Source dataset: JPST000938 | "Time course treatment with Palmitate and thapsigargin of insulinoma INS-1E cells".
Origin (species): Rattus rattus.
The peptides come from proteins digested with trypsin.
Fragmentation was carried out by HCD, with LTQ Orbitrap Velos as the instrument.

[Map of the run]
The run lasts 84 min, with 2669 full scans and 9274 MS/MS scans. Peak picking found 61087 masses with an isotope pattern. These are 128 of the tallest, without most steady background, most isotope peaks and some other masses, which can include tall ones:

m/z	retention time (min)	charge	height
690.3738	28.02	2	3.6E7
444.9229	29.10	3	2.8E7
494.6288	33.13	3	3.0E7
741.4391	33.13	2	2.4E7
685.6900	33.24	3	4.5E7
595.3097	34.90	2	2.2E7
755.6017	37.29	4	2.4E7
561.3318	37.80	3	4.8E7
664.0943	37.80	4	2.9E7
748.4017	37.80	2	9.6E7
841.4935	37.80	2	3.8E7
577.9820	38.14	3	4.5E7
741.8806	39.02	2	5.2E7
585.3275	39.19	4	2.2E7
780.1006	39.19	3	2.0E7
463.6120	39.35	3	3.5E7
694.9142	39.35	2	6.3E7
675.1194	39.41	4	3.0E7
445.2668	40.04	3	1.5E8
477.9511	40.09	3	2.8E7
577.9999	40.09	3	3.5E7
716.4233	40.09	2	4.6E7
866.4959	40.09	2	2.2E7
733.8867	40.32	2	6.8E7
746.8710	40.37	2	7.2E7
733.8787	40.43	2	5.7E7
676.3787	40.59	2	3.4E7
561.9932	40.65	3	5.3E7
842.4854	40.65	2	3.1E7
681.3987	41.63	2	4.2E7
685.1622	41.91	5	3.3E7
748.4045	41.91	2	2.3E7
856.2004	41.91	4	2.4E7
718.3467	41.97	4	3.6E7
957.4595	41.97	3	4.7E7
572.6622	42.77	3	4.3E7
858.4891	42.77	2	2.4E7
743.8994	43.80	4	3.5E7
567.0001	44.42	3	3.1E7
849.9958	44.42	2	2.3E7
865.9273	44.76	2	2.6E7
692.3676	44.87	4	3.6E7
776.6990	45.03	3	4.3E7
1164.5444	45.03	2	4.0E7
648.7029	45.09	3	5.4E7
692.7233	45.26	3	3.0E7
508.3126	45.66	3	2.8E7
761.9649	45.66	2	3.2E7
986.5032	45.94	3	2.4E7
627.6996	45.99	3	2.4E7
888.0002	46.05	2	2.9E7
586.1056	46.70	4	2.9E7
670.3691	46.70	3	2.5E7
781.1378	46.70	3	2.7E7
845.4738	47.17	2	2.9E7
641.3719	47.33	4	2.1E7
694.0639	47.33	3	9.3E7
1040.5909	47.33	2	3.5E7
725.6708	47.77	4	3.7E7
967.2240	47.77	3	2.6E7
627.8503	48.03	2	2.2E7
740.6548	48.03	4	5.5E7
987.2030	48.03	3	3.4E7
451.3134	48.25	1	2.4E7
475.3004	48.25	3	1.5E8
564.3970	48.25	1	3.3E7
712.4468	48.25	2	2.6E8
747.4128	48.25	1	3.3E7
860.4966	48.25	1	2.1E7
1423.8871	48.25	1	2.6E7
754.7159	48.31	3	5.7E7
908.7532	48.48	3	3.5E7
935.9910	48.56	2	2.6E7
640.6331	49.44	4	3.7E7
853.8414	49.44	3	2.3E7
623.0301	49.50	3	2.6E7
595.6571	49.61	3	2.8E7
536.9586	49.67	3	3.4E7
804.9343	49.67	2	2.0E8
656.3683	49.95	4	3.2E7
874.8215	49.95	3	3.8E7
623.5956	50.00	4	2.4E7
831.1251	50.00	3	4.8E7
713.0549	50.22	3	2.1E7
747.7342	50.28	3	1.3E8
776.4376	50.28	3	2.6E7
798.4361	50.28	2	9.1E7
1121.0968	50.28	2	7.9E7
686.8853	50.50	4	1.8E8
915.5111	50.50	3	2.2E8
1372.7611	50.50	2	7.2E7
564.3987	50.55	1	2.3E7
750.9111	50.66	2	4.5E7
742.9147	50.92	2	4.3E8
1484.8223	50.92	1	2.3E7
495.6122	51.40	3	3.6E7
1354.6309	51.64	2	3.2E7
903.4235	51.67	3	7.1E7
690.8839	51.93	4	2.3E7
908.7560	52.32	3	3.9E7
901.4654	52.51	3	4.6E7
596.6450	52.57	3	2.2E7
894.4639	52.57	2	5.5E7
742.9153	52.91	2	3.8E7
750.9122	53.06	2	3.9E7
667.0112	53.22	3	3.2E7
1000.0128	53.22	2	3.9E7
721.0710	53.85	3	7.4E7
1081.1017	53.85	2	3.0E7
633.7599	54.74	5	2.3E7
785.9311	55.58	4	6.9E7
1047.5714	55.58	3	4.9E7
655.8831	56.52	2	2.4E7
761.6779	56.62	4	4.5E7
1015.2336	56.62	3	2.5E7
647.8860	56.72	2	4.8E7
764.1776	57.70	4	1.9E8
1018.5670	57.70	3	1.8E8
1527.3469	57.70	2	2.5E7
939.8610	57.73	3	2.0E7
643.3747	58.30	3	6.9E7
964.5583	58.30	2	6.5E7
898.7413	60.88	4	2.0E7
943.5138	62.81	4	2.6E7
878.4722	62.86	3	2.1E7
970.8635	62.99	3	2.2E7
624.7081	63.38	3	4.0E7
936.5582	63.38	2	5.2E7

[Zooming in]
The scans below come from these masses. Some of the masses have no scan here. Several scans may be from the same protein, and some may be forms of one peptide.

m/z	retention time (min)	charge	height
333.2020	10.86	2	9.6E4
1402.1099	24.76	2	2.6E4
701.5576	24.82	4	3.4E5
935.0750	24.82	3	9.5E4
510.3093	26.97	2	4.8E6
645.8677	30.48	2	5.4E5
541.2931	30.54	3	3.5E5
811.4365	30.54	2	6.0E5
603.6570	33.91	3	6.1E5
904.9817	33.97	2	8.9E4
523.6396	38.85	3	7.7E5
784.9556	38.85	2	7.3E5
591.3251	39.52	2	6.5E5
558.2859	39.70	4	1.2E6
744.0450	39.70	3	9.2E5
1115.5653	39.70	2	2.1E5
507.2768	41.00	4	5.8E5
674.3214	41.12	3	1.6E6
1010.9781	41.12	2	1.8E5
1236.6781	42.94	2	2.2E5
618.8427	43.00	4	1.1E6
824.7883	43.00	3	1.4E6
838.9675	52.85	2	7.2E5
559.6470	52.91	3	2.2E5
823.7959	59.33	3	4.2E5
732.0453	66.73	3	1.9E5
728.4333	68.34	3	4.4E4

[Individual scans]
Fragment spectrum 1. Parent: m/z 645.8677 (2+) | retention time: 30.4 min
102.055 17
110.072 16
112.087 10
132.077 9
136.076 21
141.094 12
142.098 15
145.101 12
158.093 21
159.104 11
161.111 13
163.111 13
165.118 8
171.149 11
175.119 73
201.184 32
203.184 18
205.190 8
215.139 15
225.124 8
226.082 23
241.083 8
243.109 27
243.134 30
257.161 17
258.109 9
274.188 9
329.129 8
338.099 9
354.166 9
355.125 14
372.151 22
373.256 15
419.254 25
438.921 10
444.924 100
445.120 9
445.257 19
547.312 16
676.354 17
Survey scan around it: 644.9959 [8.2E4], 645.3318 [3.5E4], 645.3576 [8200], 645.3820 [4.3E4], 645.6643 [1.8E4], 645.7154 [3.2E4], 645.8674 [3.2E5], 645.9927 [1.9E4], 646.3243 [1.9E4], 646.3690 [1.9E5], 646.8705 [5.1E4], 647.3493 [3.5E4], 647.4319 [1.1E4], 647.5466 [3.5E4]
Fragment assignments: 175.119: y1, 274.188: y2, 373.256: y3, 419.254: b1, 547.312: b2, 676.354: b3, 158.093: y1-NH3, 257.161: y2-NH3, 243.134: y4-NH3++, 102.055: imm E, 112.087: imm R-NH3
Peptide candidates:
1) (+304.21)-NQELEVVR - confident, 99%

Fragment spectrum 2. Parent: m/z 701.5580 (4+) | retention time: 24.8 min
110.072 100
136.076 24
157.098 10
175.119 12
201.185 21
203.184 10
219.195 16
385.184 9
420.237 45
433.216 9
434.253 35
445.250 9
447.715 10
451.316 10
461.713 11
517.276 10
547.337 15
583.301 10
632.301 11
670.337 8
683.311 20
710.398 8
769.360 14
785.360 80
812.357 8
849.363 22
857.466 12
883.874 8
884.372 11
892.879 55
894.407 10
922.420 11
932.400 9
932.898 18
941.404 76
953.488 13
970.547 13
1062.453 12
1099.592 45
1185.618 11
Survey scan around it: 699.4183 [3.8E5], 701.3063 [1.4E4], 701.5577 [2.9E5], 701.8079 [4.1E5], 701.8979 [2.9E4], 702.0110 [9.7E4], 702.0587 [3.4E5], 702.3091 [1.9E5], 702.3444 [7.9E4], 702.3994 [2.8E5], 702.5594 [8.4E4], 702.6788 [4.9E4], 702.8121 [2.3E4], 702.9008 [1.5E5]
Fragment assignments: 175.119: y1, 433.216: y4, 683.311: y6, 812.357: y7, 1062.453: y9, 849.363: y15++, 892.879: y16++, 941.404: y17++, 420.237: b1, 583.301: b2, 670.337: b3, 785.360: b4, 922.420: b5, 461.713: b5++, 883.874: y16-H2O++, 884.372: y16-NH3++, 932.400: y17-H2O++, 932.898: y17-NH3++, 110.072: imm H, 136.076: imm Y
Peptide candidates:
1) (+304.21)-DYSDHPSGGSYRDSYESYGNSR - confident, 99%

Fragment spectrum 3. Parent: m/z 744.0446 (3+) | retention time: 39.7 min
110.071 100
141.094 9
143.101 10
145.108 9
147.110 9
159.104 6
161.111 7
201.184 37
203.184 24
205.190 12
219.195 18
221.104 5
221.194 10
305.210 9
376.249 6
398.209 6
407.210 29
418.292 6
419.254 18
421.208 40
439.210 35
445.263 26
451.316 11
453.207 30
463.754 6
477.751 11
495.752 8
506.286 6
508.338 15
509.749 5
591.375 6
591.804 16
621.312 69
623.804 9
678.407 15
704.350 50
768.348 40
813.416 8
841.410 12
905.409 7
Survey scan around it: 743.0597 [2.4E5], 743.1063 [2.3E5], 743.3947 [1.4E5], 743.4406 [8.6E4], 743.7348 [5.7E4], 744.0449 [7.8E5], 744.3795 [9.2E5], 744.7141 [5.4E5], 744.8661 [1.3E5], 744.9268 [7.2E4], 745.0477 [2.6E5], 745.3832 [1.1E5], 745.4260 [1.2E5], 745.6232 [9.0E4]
Fragment assignments: 451.316: y1, 508.338: y2, 419.254: b1, 506.286: b2, 621.312: b3, 768.348: b4, 905.409: b5, 453.207: b5++, 509.749: b6++, 623.804: b8++, 591.375: y3-CH4SO, 678.407: y4-CH4SO, 704.350: b4-CH4SO, 841.410: b5-CH4SO, 110.071: imm H, 305.210: intact tag
Peptide candidates:
1) (+304.21)-NSDM(+15.99)HLLDLESM(+15.99)GK(+304.21) - confident, 99%

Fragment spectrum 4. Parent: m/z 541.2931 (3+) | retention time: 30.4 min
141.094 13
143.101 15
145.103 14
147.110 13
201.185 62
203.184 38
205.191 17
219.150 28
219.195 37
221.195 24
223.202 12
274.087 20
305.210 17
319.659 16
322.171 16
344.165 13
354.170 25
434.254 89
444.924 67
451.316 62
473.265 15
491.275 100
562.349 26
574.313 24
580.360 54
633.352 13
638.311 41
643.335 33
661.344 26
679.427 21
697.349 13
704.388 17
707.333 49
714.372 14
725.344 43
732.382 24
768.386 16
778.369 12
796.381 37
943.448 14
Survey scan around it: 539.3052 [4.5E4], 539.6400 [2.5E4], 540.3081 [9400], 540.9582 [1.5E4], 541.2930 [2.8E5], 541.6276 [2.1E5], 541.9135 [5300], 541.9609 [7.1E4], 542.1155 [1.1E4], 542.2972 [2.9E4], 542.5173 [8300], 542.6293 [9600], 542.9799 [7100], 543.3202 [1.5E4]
Fragment assignments: 451.316: y1, 580.360: y2, 679.427: y3, 434.254: b1, 491.275: b2, 638.311: b3, 725.344: b4, 796.381: b5, 943.448: b6, 562.349: y2-H2O, 473.265: b2-H2O, 574.313: b3-CH4SO, 661.344: b4-CH4SO, 707.333: b4-H2O, 732.382: b5-CH4SO, 778.369: b5-H2O, 697.349: a4, 768.386: a5, 305.210: intact tag
Peptide candidates:
1) (+304.21)-EGM(+15.99)SAFVEK(+304.21) - confident, 99%

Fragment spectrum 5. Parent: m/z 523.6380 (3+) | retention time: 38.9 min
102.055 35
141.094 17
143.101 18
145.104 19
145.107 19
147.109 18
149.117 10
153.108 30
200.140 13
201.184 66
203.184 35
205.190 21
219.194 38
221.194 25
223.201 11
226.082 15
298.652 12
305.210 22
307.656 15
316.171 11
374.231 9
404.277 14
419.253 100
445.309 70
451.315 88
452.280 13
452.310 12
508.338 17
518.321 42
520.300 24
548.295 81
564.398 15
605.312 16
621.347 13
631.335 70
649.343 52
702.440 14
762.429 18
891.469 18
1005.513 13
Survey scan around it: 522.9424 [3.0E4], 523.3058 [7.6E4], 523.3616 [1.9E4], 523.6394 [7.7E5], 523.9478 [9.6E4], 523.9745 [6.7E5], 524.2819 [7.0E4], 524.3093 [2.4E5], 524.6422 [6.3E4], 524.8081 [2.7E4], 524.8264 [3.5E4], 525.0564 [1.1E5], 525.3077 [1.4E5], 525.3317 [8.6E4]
Fragment assignments: 451.315: y1, 564.398: y2, 419.253: b1, 548.295: b2, 649.343: b3, 762.429: b4, 891.469: b5, 1005.513: b6, 631.335: b3-H2O, 520.300: a2, 621.347: a3, 102.055: imm E, 305.210: intact tag
Peptide candidates:
1) (+304.21)-NETLENLK(+304.21) - confident, 99%

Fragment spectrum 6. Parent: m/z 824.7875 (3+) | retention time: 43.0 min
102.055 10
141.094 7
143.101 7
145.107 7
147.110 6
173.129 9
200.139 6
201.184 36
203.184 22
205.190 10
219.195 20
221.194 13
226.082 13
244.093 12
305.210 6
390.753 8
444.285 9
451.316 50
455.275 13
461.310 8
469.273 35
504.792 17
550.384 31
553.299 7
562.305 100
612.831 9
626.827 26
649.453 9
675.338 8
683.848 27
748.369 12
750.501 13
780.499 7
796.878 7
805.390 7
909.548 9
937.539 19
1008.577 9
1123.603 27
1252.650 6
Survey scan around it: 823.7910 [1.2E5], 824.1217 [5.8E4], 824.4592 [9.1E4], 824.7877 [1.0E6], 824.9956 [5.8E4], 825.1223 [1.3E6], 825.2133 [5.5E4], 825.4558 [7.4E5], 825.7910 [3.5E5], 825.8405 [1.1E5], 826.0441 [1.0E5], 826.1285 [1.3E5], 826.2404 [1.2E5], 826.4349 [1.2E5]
Fragment assignments: 451.316: y1, 550.384: y2, 649.453: y3, 750.501: y4, 461.310: b1, 937.539: b5, 469.273: b5++, 1008.577: b6, 504.792: b6++, 1123.603: b7, 562.305: b7++, 1252.650: b8, 626.827: b8++, 683.848: b9++, 748.369: b10++, 805.390: b11++, 553.299: b7-H2O++, 675.338: b9-NH3++, 796.878: b11-NH3++, 909.548: a5, 226.082: EN-H2O internal, 244.093: EN internal, 102.055: imm E, 305.210: intact tag
Peptide candidates:
1) (+304.21)-RVTFEADENENITVVK(+304.21) - confident, 99%

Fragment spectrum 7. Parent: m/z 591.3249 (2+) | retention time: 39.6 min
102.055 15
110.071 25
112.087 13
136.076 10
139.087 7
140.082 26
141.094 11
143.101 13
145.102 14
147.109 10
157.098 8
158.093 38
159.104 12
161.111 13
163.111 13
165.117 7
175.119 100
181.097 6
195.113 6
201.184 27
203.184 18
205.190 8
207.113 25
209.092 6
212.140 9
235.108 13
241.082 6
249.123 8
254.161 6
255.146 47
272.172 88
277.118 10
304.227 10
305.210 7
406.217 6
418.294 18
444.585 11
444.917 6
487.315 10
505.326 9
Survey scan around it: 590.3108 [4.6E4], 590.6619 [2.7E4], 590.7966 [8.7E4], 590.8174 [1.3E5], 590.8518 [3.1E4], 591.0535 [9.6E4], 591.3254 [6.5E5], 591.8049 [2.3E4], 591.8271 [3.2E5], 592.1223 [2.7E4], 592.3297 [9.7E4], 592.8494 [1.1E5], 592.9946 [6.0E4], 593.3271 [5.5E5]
Fragment assignments: 175.119: y1, 272.172: y2, 418.294: b1, 505.326: b2, 158.093: y1-NH3, 254.161: y2-H2O, 255.146: y2-NH3, 487.315: b2-H2O, 207.113: SF-CO internal, 235.108: SF internal, 249.123: FE-CO internal, 277.118: FE internal, 102.055: imm E, 112.087: imm R-NH3, 305.210: intact tag
Peptide candidates:
1) (+304.21)-LSFEEPR - confident, 98%

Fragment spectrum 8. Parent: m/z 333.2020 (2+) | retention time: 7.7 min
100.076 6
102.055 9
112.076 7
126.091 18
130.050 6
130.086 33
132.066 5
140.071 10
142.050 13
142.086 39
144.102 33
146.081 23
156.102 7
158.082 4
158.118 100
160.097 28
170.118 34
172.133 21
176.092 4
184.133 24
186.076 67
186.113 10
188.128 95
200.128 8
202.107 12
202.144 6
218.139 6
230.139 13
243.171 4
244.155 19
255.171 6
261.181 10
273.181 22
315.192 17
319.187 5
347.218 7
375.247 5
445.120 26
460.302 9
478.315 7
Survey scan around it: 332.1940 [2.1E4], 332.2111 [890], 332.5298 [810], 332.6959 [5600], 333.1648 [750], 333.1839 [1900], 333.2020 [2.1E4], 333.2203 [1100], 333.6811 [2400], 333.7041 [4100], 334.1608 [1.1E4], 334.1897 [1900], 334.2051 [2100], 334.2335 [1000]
Fragment assignments: none made
Peptide candidates: unidentified

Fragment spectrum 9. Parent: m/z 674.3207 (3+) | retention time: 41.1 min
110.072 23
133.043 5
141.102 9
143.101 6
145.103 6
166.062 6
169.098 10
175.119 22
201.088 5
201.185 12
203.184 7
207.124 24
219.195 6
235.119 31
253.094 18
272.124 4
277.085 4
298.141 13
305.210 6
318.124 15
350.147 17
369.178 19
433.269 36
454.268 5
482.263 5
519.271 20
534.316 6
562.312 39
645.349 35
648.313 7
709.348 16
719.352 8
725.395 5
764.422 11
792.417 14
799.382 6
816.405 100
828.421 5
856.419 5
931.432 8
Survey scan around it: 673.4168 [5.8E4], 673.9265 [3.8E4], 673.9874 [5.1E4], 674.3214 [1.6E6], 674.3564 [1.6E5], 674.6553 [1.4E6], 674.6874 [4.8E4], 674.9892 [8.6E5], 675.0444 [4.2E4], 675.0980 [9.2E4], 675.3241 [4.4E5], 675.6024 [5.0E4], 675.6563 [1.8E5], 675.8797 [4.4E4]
Fragment assignments: 175.119: y1, 519.271: y4, 648.313: y5, 719.352: y6, 816.405: y7, 931.432: y8, 433.269: b1, 562.312: b2, 709.348: b3, 856.419: b4, 318.124: y2-NH3, 799.382: y7-NH3, 645.349: b3-CH4SO, 792.417: b4-CH4SO, 534.316: a2, 828.421: a4, 141.102: PA-CO internal, 169.098: PA internal, 201.088: AE internal, 207.124: PH-CO internal, 235.119: PH internal, 253.094: HD internal, 272.124: AEA internal, 277.085: EM(+15.99) internal, 298.141: PAE internal, 350.147: PHD internal, 369.178: PAEA internal, 482.263: PAEAL internal, 110.072: imm H, 133.043: imm C(cam), 305.210: intact tag
Peptide candidates:
1) (+304.21)-QEM(+15.99)FPHDPAEALC(+57.02)R - confident, 99%

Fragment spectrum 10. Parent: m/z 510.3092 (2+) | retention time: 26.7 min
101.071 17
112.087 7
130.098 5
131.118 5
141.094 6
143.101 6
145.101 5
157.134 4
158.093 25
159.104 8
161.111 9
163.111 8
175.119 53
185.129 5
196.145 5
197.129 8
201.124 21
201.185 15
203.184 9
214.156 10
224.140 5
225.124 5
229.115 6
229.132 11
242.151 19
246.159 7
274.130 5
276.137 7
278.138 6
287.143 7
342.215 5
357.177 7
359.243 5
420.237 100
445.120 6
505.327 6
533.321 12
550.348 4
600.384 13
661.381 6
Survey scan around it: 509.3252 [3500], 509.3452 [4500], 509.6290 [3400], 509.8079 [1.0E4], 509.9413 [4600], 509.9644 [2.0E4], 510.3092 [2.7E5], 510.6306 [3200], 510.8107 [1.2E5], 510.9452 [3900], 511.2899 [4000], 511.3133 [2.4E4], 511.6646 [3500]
Fragment assignments: none made
Peptide candidates: no confident match

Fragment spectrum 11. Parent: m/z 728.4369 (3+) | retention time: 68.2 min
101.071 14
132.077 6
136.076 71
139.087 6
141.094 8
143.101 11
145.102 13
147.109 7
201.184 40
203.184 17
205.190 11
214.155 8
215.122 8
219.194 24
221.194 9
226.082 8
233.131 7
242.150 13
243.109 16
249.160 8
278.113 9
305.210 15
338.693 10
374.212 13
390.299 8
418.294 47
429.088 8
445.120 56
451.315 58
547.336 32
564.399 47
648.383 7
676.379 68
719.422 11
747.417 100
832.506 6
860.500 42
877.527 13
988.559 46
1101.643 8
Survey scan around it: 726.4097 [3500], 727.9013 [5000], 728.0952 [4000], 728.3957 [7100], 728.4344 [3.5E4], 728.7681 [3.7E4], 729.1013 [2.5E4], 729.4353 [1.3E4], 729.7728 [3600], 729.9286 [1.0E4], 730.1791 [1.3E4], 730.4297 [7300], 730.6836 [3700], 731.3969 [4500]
Fragment assignments: 451.315: y1, 564.399: y2, 418.294: b1, 547.336: b2, 676.379: b3, 747.417: b4, 860.500: b5, 988.559: b6, 1101.643: b7, 390.299: a1, 648.383: a3, 719.422: a4, 832.506: a5, 214.155: LQ-CO internal, 242.150: LQ internal, 243.109: NQ internal, 278.113: YN internal, 101.071: imm Q, 136.076: imm Y, 305.210: intact tag
Peptide candidates:
1) (+304.21)-IEEALQLYNQIIK(+304.21) - confident, 99%

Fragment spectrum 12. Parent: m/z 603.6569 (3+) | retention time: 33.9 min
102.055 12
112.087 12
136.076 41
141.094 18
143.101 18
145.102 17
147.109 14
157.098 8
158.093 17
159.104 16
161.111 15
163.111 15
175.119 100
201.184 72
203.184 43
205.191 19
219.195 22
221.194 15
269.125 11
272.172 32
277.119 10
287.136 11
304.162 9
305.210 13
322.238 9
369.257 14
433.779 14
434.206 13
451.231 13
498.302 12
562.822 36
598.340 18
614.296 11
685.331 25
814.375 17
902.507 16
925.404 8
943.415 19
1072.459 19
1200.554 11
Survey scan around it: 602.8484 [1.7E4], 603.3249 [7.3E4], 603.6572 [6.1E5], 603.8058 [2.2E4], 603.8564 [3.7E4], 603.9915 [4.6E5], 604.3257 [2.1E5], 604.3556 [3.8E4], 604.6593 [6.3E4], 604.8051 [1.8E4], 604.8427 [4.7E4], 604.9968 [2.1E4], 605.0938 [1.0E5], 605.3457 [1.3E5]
Fragment assignments: 175.119: y1, 304.162: y2, 451.231: y3, 614.296: y4, 685.331: y5, 814.375: y6, 943.415: y7, 1072.459: y8, 369.257: b1++, 433.779: b2++, 498.302: b3++, 562.822: b4++, 598.340: b5++, 158.093: y1-NH3, 287.136: y2-NH3, 434.206: y3-NH3, 925.404: y7-H2O, 277.119: FE internal, 102.055: imm E, 112.087: imm R-NH3, 136.076: imm Y, 305.210: intact tag
Peptide candidates:
1) (+304.21)-K(+304.21)EEEAYFER - confident, 99%

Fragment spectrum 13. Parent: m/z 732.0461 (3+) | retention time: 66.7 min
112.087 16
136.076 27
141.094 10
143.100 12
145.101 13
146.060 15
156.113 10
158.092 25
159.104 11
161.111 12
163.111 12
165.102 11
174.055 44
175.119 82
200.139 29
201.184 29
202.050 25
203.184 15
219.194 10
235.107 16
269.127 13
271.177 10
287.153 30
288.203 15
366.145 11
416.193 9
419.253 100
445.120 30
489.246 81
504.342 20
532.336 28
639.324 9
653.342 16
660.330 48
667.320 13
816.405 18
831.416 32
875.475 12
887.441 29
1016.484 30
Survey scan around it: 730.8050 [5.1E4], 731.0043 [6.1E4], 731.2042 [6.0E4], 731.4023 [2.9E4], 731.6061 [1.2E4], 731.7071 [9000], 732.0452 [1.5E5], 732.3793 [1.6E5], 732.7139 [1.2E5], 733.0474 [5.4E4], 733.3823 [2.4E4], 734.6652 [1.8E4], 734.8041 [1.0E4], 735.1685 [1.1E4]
Fragment assignments: 175.119: y1, 288.203: y2, 653.342: y4, 816.405: y5, 887.441: y6, 1016.484: y7, 660.330: y9++, 419.253: b1, 532.336: b2, 875.475: b5, 158.092: y1-NH3, 271.177: y2-NH3, 489.246: y3-NH3, 504.342: a2, 235.107: AY internal, 366.145: FW(+31.99) internal, 112.087: imm R-NH3, 136.076: imm Y
Peptide candidates:
1) (+304.21)-NILDDFREAYFW(+31.99)LR - probable, 90%

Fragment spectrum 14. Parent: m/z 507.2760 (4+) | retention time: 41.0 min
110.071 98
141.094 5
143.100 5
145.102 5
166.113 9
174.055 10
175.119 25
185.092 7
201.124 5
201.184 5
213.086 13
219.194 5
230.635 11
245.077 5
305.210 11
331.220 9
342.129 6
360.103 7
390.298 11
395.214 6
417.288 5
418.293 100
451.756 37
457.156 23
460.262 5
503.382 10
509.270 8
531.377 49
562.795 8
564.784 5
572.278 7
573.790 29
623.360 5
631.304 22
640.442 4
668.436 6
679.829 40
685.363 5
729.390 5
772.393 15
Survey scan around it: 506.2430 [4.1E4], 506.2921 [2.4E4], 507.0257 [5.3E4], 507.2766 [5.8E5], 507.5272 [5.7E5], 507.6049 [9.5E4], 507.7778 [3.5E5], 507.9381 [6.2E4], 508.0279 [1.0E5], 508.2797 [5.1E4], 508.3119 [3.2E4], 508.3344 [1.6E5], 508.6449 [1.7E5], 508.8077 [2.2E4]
Fragment assignments: 175.119: y1, 331.220: y2, 166.113: y2++, 460.262: y3, 230.635: y3++, 395.214: y6++, 451.756: y7++, 509.270: y8++, 573.790: y9++, 631.304: y10++, 679.829: y11++, 418.293: b1, 531.377: b2, 668.436: b3, 562.795: b7++, 572.278: y4-NH3, 685.363: y5-NH3, 772.393: y6-NH3, 564.784: y9-H2O++, 390.298: a1, 503.382: a2, 640.442: a3, 185.092: PD-CO internal, 201.124: IS internal, 213.086: PD internal, 245.077: DE internal, 342.129: PDE internal, 360.103: DED internal, 457.156: PDED internal, 110.071: imm H, 305.210: intact tag
Peptide candidates:
1) (+304.21)-LIHPDEDISLEERR - confident, 99%

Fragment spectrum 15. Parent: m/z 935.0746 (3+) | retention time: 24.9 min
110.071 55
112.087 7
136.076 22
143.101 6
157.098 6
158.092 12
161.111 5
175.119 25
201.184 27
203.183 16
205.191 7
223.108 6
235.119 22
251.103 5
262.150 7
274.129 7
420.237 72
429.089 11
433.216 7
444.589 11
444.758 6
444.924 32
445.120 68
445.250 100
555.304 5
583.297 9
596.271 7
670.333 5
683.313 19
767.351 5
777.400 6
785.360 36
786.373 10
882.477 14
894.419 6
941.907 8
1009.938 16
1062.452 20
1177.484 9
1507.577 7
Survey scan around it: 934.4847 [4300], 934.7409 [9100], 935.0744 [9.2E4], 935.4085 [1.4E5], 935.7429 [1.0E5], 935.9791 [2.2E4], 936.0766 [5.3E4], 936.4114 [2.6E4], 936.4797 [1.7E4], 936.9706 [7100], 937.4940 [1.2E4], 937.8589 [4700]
The same neutral mass as scan 2, at another charge and at about the same time. The peaks in common include that scan's b1, b2, b3, b4, y1, y4, y6 and y9.
Fragment assignments: 175.119: y1, 262.150: y2, 433.216: y4, 596.271: y5, 683.313: y6, 1062.452: y9, 1177.484: y10, 1009.938: y18++, 420.237: b1, 583.297: b2, 670.333: b3, 785.360: b4, 158.092: y1-NH3, 767.351: b4-H2O, 555.304: a2, 223.108: YS-CO internal, 235.119: HP internal, 251.103: YS internal, 110.071: imm H, 112.087: imm R-NH3, 136.076: imm Y, 786.373: b4 isotope
Peptide candidates:
1) (+304.21)-DYSDHPSGGSYRDSYESYGNSR - confident, 99%

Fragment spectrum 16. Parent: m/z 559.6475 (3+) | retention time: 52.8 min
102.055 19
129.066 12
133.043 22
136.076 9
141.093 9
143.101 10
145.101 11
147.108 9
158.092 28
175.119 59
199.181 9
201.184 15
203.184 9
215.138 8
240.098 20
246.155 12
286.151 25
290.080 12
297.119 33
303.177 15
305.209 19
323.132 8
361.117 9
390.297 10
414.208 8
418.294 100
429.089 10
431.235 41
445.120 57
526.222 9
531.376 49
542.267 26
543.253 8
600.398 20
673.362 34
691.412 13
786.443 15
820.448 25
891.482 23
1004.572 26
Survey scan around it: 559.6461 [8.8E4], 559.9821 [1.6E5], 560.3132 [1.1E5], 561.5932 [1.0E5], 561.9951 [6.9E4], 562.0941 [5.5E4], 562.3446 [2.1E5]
Fragment assignments: 175.119: y1, 246.155: y2, 303.177: y3, 431.235: y4, 673.362: y6, 786.443: y7, 418.294: b1, 531.376: b2, 691.412: b3, 820.448: b4, 891.482: b5, 1004.572: b6, 158.092: y1-NH3, 286.151: y3-NH3, 414.208: y4-NH3, 542.267: y5-H2O, 543.253: y5-NH3, 390.297: a1, 129.066: GA internal, 290.080: C(+57.02)E internal, 361.117: C(+57.02)EA internal, 102.055: imm E, 133.043: imm C(cam), 305.209: intact tag
Peptide candidates:
1) (+304.21)-LIC(+57.02)EALIEQGAR - confident, 99%

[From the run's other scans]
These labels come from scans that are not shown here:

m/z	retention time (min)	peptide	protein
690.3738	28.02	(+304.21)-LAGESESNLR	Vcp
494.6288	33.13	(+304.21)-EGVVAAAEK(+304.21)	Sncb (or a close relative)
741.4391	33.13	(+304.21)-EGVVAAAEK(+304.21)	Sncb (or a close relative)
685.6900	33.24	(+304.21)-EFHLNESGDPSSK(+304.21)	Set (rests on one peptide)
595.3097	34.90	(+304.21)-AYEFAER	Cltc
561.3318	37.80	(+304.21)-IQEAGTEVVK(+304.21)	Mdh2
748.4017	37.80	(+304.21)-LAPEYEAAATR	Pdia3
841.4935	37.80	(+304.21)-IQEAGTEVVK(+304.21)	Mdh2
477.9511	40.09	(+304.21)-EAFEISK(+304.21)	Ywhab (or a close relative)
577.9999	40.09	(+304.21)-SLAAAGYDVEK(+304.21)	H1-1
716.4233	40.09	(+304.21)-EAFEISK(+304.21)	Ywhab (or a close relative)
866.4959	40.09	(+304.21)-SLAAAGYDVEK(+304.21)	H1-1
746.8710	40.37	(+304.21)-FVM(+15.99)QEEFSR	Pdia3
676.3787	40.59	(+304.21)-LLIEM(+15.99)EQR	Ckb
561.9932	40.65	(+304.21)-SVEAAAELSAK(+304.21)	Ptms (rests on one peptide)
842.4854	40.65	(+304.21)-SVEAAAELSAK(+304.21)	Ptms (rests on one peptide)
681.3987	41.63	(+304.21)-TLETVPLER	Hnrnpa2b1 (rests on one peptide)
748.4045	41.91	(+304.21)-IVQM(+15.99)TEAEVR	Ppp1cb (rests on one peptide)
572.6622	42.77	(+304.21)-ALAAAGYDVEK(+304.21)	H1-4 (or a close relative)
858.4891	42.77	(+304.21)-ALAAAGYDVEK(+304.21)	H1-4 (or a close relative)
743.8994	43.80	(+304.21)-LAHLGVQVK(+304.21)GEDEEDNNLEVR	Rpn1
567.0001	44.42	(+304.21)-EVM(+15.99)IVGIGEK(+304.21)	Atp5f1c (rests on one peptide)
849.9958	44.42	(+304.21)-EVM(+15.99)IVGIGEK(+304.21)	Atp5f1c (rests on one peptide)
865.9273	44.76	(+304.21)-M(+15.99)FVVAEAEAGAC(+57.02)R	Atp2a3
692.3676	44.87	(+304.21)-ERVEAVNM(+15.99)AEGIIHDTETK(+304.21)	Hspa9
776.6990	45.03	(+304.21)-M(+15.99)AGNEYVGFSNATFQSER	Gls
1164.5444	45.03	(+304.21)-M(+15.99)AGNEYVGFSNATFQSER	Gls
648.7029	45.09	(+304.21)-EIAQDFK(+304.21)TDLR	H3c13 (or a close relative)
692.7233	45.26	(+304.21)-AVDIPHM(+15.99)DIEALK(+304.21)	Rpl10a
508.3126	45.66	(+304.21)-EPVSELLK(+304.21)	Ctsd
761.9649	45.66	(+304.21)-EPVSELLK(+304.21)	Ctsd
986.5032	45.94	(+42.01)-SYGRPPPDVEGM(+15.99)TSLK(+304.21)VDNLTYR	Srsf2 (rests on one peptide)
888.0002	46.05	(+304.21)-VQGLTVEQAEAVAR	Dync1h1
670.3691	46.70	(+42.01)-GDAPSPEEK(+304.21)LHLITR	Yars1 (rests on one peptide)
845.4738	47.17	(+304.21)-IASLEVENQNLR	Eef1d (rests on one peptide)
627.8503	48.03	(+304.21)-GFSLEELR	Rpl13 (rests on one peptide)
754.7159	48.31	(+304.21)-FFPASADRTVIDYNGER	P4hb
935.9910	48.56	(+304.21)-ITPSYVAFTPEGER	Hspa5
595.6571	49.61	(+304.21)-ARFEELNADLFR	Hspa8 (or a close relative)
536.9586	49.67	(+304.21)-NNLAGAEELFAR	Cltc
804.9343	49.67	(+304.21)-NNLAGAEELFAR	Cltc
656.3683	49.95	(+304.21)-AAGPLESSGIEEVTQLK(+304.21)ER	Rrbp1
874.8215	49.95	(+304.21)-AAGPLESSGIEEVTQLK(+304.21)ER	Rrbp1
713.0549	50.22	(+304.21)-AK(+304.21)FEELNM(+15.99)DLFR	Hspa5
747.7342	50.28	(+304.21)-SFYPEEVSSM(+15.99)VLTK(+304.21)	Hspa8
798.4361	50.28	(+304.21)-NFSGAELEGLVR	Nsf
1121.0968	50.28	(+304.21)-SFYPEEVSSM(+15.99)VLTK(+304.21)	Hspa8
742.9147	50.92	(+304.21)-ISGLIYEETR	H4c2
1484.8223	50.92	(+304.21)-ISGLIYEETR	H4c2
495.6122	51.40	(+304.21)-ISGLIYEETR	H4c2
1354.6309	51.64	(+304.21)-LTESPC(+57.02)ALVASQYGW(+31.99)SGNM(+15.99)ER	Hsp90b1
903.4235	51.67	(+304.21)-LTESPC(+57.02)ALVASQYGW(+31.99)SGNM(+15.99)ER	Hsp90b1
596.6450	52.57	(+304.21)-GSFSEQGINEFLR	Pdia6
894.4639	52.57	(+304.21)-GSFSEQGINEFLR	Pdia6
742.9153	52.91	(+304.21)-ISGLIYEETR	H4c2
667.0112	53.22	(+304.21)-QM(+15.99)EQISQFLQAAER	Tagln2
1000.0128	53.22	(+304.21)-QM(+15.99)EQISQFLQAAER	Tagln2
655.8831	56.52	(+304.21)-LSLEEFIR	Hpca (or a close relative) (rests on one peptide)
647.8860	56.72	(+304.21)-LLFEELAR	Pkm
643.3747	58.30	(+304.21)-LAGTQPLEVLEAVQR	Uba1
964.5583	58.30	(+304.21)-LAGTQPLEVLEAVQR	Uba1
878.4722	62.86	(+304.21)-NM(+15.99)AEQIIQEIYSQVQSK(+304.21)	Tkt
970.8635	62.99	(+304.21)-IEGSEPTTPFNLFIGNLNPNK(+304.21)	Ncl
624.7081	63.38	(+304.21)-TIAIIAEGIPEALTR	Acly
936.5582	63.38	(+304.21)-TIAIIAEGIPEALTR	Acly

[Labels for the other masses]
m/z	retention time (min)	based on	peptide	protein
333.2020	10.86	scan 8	unknown	-
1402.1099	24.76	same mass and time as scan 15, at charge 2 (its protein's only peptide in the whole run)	(+304.21)-DYSDHPSGGSYRDSYESYGNSR	Rbmx (rests on one peptide)
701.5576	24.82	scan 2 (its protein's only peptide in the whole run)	(+304.21)-DYSDHPSGGSYRDSYESYGNSR	Rbmx (rests on one peptide)
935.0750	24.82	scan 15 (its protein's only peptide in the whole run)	(+304.21)-DYSDHPSGGSYRDSYESYGNSR	Rbmx (rests on one peptide)
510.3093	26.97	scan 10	unknown	-
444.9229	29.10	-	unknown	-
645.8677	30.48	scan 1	(+304.21)-NQELEVVR	Dctn1
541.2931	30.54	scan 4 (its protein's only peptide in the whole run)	(+304.21)-EGM(+15.99)SAFVEK(+304.21)	Echs1 (rests on one peptide)
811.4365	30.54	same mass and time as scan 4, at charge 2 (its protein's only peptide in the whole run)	(+304.21)-EGM(+15.99)SAFVEK(+304.21)	Echs1 (rests on one peptide)
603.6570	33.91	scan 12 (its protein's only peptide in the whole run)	(+304.21)-K(+304.21)EEEAYFER	Prpf18 (rests on one peptide)
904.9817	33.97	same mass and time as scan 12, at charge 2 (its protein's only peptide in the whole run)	(+304.21)-K(+304.21)EEEAYFER	Prpf18 (rests on one peptide)
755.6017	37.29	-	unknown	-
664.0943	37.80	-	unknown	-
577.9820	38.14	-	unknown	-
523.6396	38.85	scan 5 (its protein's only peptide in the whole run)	(+304.21)-NETLENLK(+304.21)	Plcl2 (rests on one peptide)
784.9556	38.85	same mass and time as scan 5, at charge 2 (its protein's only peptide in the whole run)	(+304.21)-NETLENLK(+304.21)	Plcl2 (rests on one peptide)
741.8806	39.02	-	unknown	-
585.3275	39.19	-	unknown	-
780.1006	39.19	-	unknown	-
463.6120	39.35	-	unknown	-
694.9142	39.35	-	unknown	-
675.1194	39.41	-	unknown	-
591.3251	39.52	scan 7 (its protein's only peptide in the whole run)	(+304.21)-LSFEEPR	Trim56 (rests on one peptide)
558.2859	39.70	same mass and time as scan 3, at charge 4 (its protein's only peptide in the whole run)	(+304.21)-NSDM(+15.99)HLLDLESM(+15.99)GK(+304.21)	Rabgap1 (rests on one peptide)
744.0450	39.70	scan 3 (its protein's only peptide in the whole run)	(+304.21)-NSDM(+15.99)HLLDLESM(+15.99)GK(+304.21)	Rabgap1 (rests on one peptide)
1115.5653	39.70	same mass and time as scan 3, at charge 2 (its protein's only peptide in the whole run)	(+304.21)-NSDM(+15.99)HLLDLESM(+15.99)GK(+304.21)	Rabgap1 (rests on one peptide)
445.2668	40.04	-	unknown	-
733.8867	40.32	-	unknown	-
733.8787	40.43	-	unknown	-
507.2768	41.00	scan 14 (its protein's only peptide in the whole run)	(+304.21)-LIHPDEDISLEERR	Zfp207 (rests on one peptide)
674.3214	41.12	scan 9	(+304.21)-QEM(+15.99)FPHDPAEALC(+57.02)R	Ppm1e
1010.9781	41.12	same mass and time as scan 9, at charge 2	(+304.21)-QEM(+15.99)FPHDPAEALC(+57.02)R	Ppm1e
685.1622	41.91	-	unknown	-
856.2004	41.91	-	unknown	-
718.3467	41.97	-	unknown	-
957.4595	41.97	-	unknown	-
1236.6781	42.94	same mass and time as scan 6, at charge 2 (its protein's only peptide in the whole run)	(+304.21)-RVTFEADENENITVVK(+304.21)	Chchd3 (rests on one peptide)
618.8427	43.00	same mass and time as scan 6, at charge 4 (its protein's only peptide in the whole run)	(+304.21)-RVTFEADENENITVVK(+304.21)	Chchd3 (rests on one peptide)
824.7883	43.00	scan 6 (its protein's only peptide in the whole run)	(+304.21)-RVTFEADENENITVVK(+304.21)	Chchd3 (rests on one peptide)
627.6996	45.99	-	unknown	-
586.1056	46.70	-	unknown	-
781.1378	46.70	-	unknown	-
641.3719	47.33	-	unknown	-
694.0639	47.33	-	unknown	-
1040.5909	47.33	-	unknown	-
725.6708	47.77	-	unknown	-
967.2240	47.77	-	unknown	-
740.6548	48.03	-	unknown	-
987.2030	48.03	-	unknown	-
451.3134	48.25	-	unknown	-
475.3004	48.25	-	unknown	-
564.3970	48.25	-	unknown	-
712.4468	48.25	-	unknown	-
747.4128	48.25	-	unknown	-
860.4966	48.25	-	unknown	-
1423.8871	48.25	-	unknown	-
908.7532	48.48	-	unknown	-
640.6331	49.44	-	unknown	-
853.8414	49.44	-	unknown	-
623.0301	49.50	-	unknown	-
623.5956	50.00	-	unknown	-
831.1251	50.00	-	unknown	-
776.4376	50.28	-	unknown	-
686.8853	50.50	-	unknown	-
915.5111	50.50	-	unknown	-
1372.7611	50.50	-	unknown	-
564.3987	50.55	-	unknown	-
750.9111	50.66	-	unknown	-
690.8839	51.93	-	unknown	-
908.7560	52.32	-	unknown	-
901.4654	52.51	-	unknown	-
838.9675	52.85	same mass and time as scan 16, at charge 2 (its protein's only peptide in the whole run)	(+304.21)-LIC(+57.02)EALIEQGAR	Ankrd50 (rests on one peptide)
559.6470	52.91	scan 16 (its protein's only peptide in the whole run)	(+304.21)-LIC(+57.02)EALIEQGAR	Ankrd50 (rests on one peptide)
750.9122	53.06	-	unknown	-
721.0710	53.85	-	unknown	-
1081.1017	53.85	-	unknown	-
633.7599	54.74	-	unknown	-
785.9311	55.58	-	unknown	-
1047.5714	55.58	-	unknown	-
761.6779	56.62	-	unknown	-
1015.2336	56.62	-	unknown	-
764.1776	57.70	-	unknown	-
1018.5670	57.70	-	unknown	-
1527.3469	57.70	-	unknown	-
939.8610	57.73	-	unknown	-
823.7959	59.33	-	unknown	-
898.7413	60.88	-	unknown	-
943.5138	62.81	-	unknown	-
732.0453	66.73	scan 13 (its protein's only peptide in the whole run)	(+304.21)-NILDDFREAYFW(+31.99)LR	Stt3b (rests on one peptide)
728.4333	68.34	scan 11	(+304.21)-IEEALQLYNQIIK(+304.21)	Srp72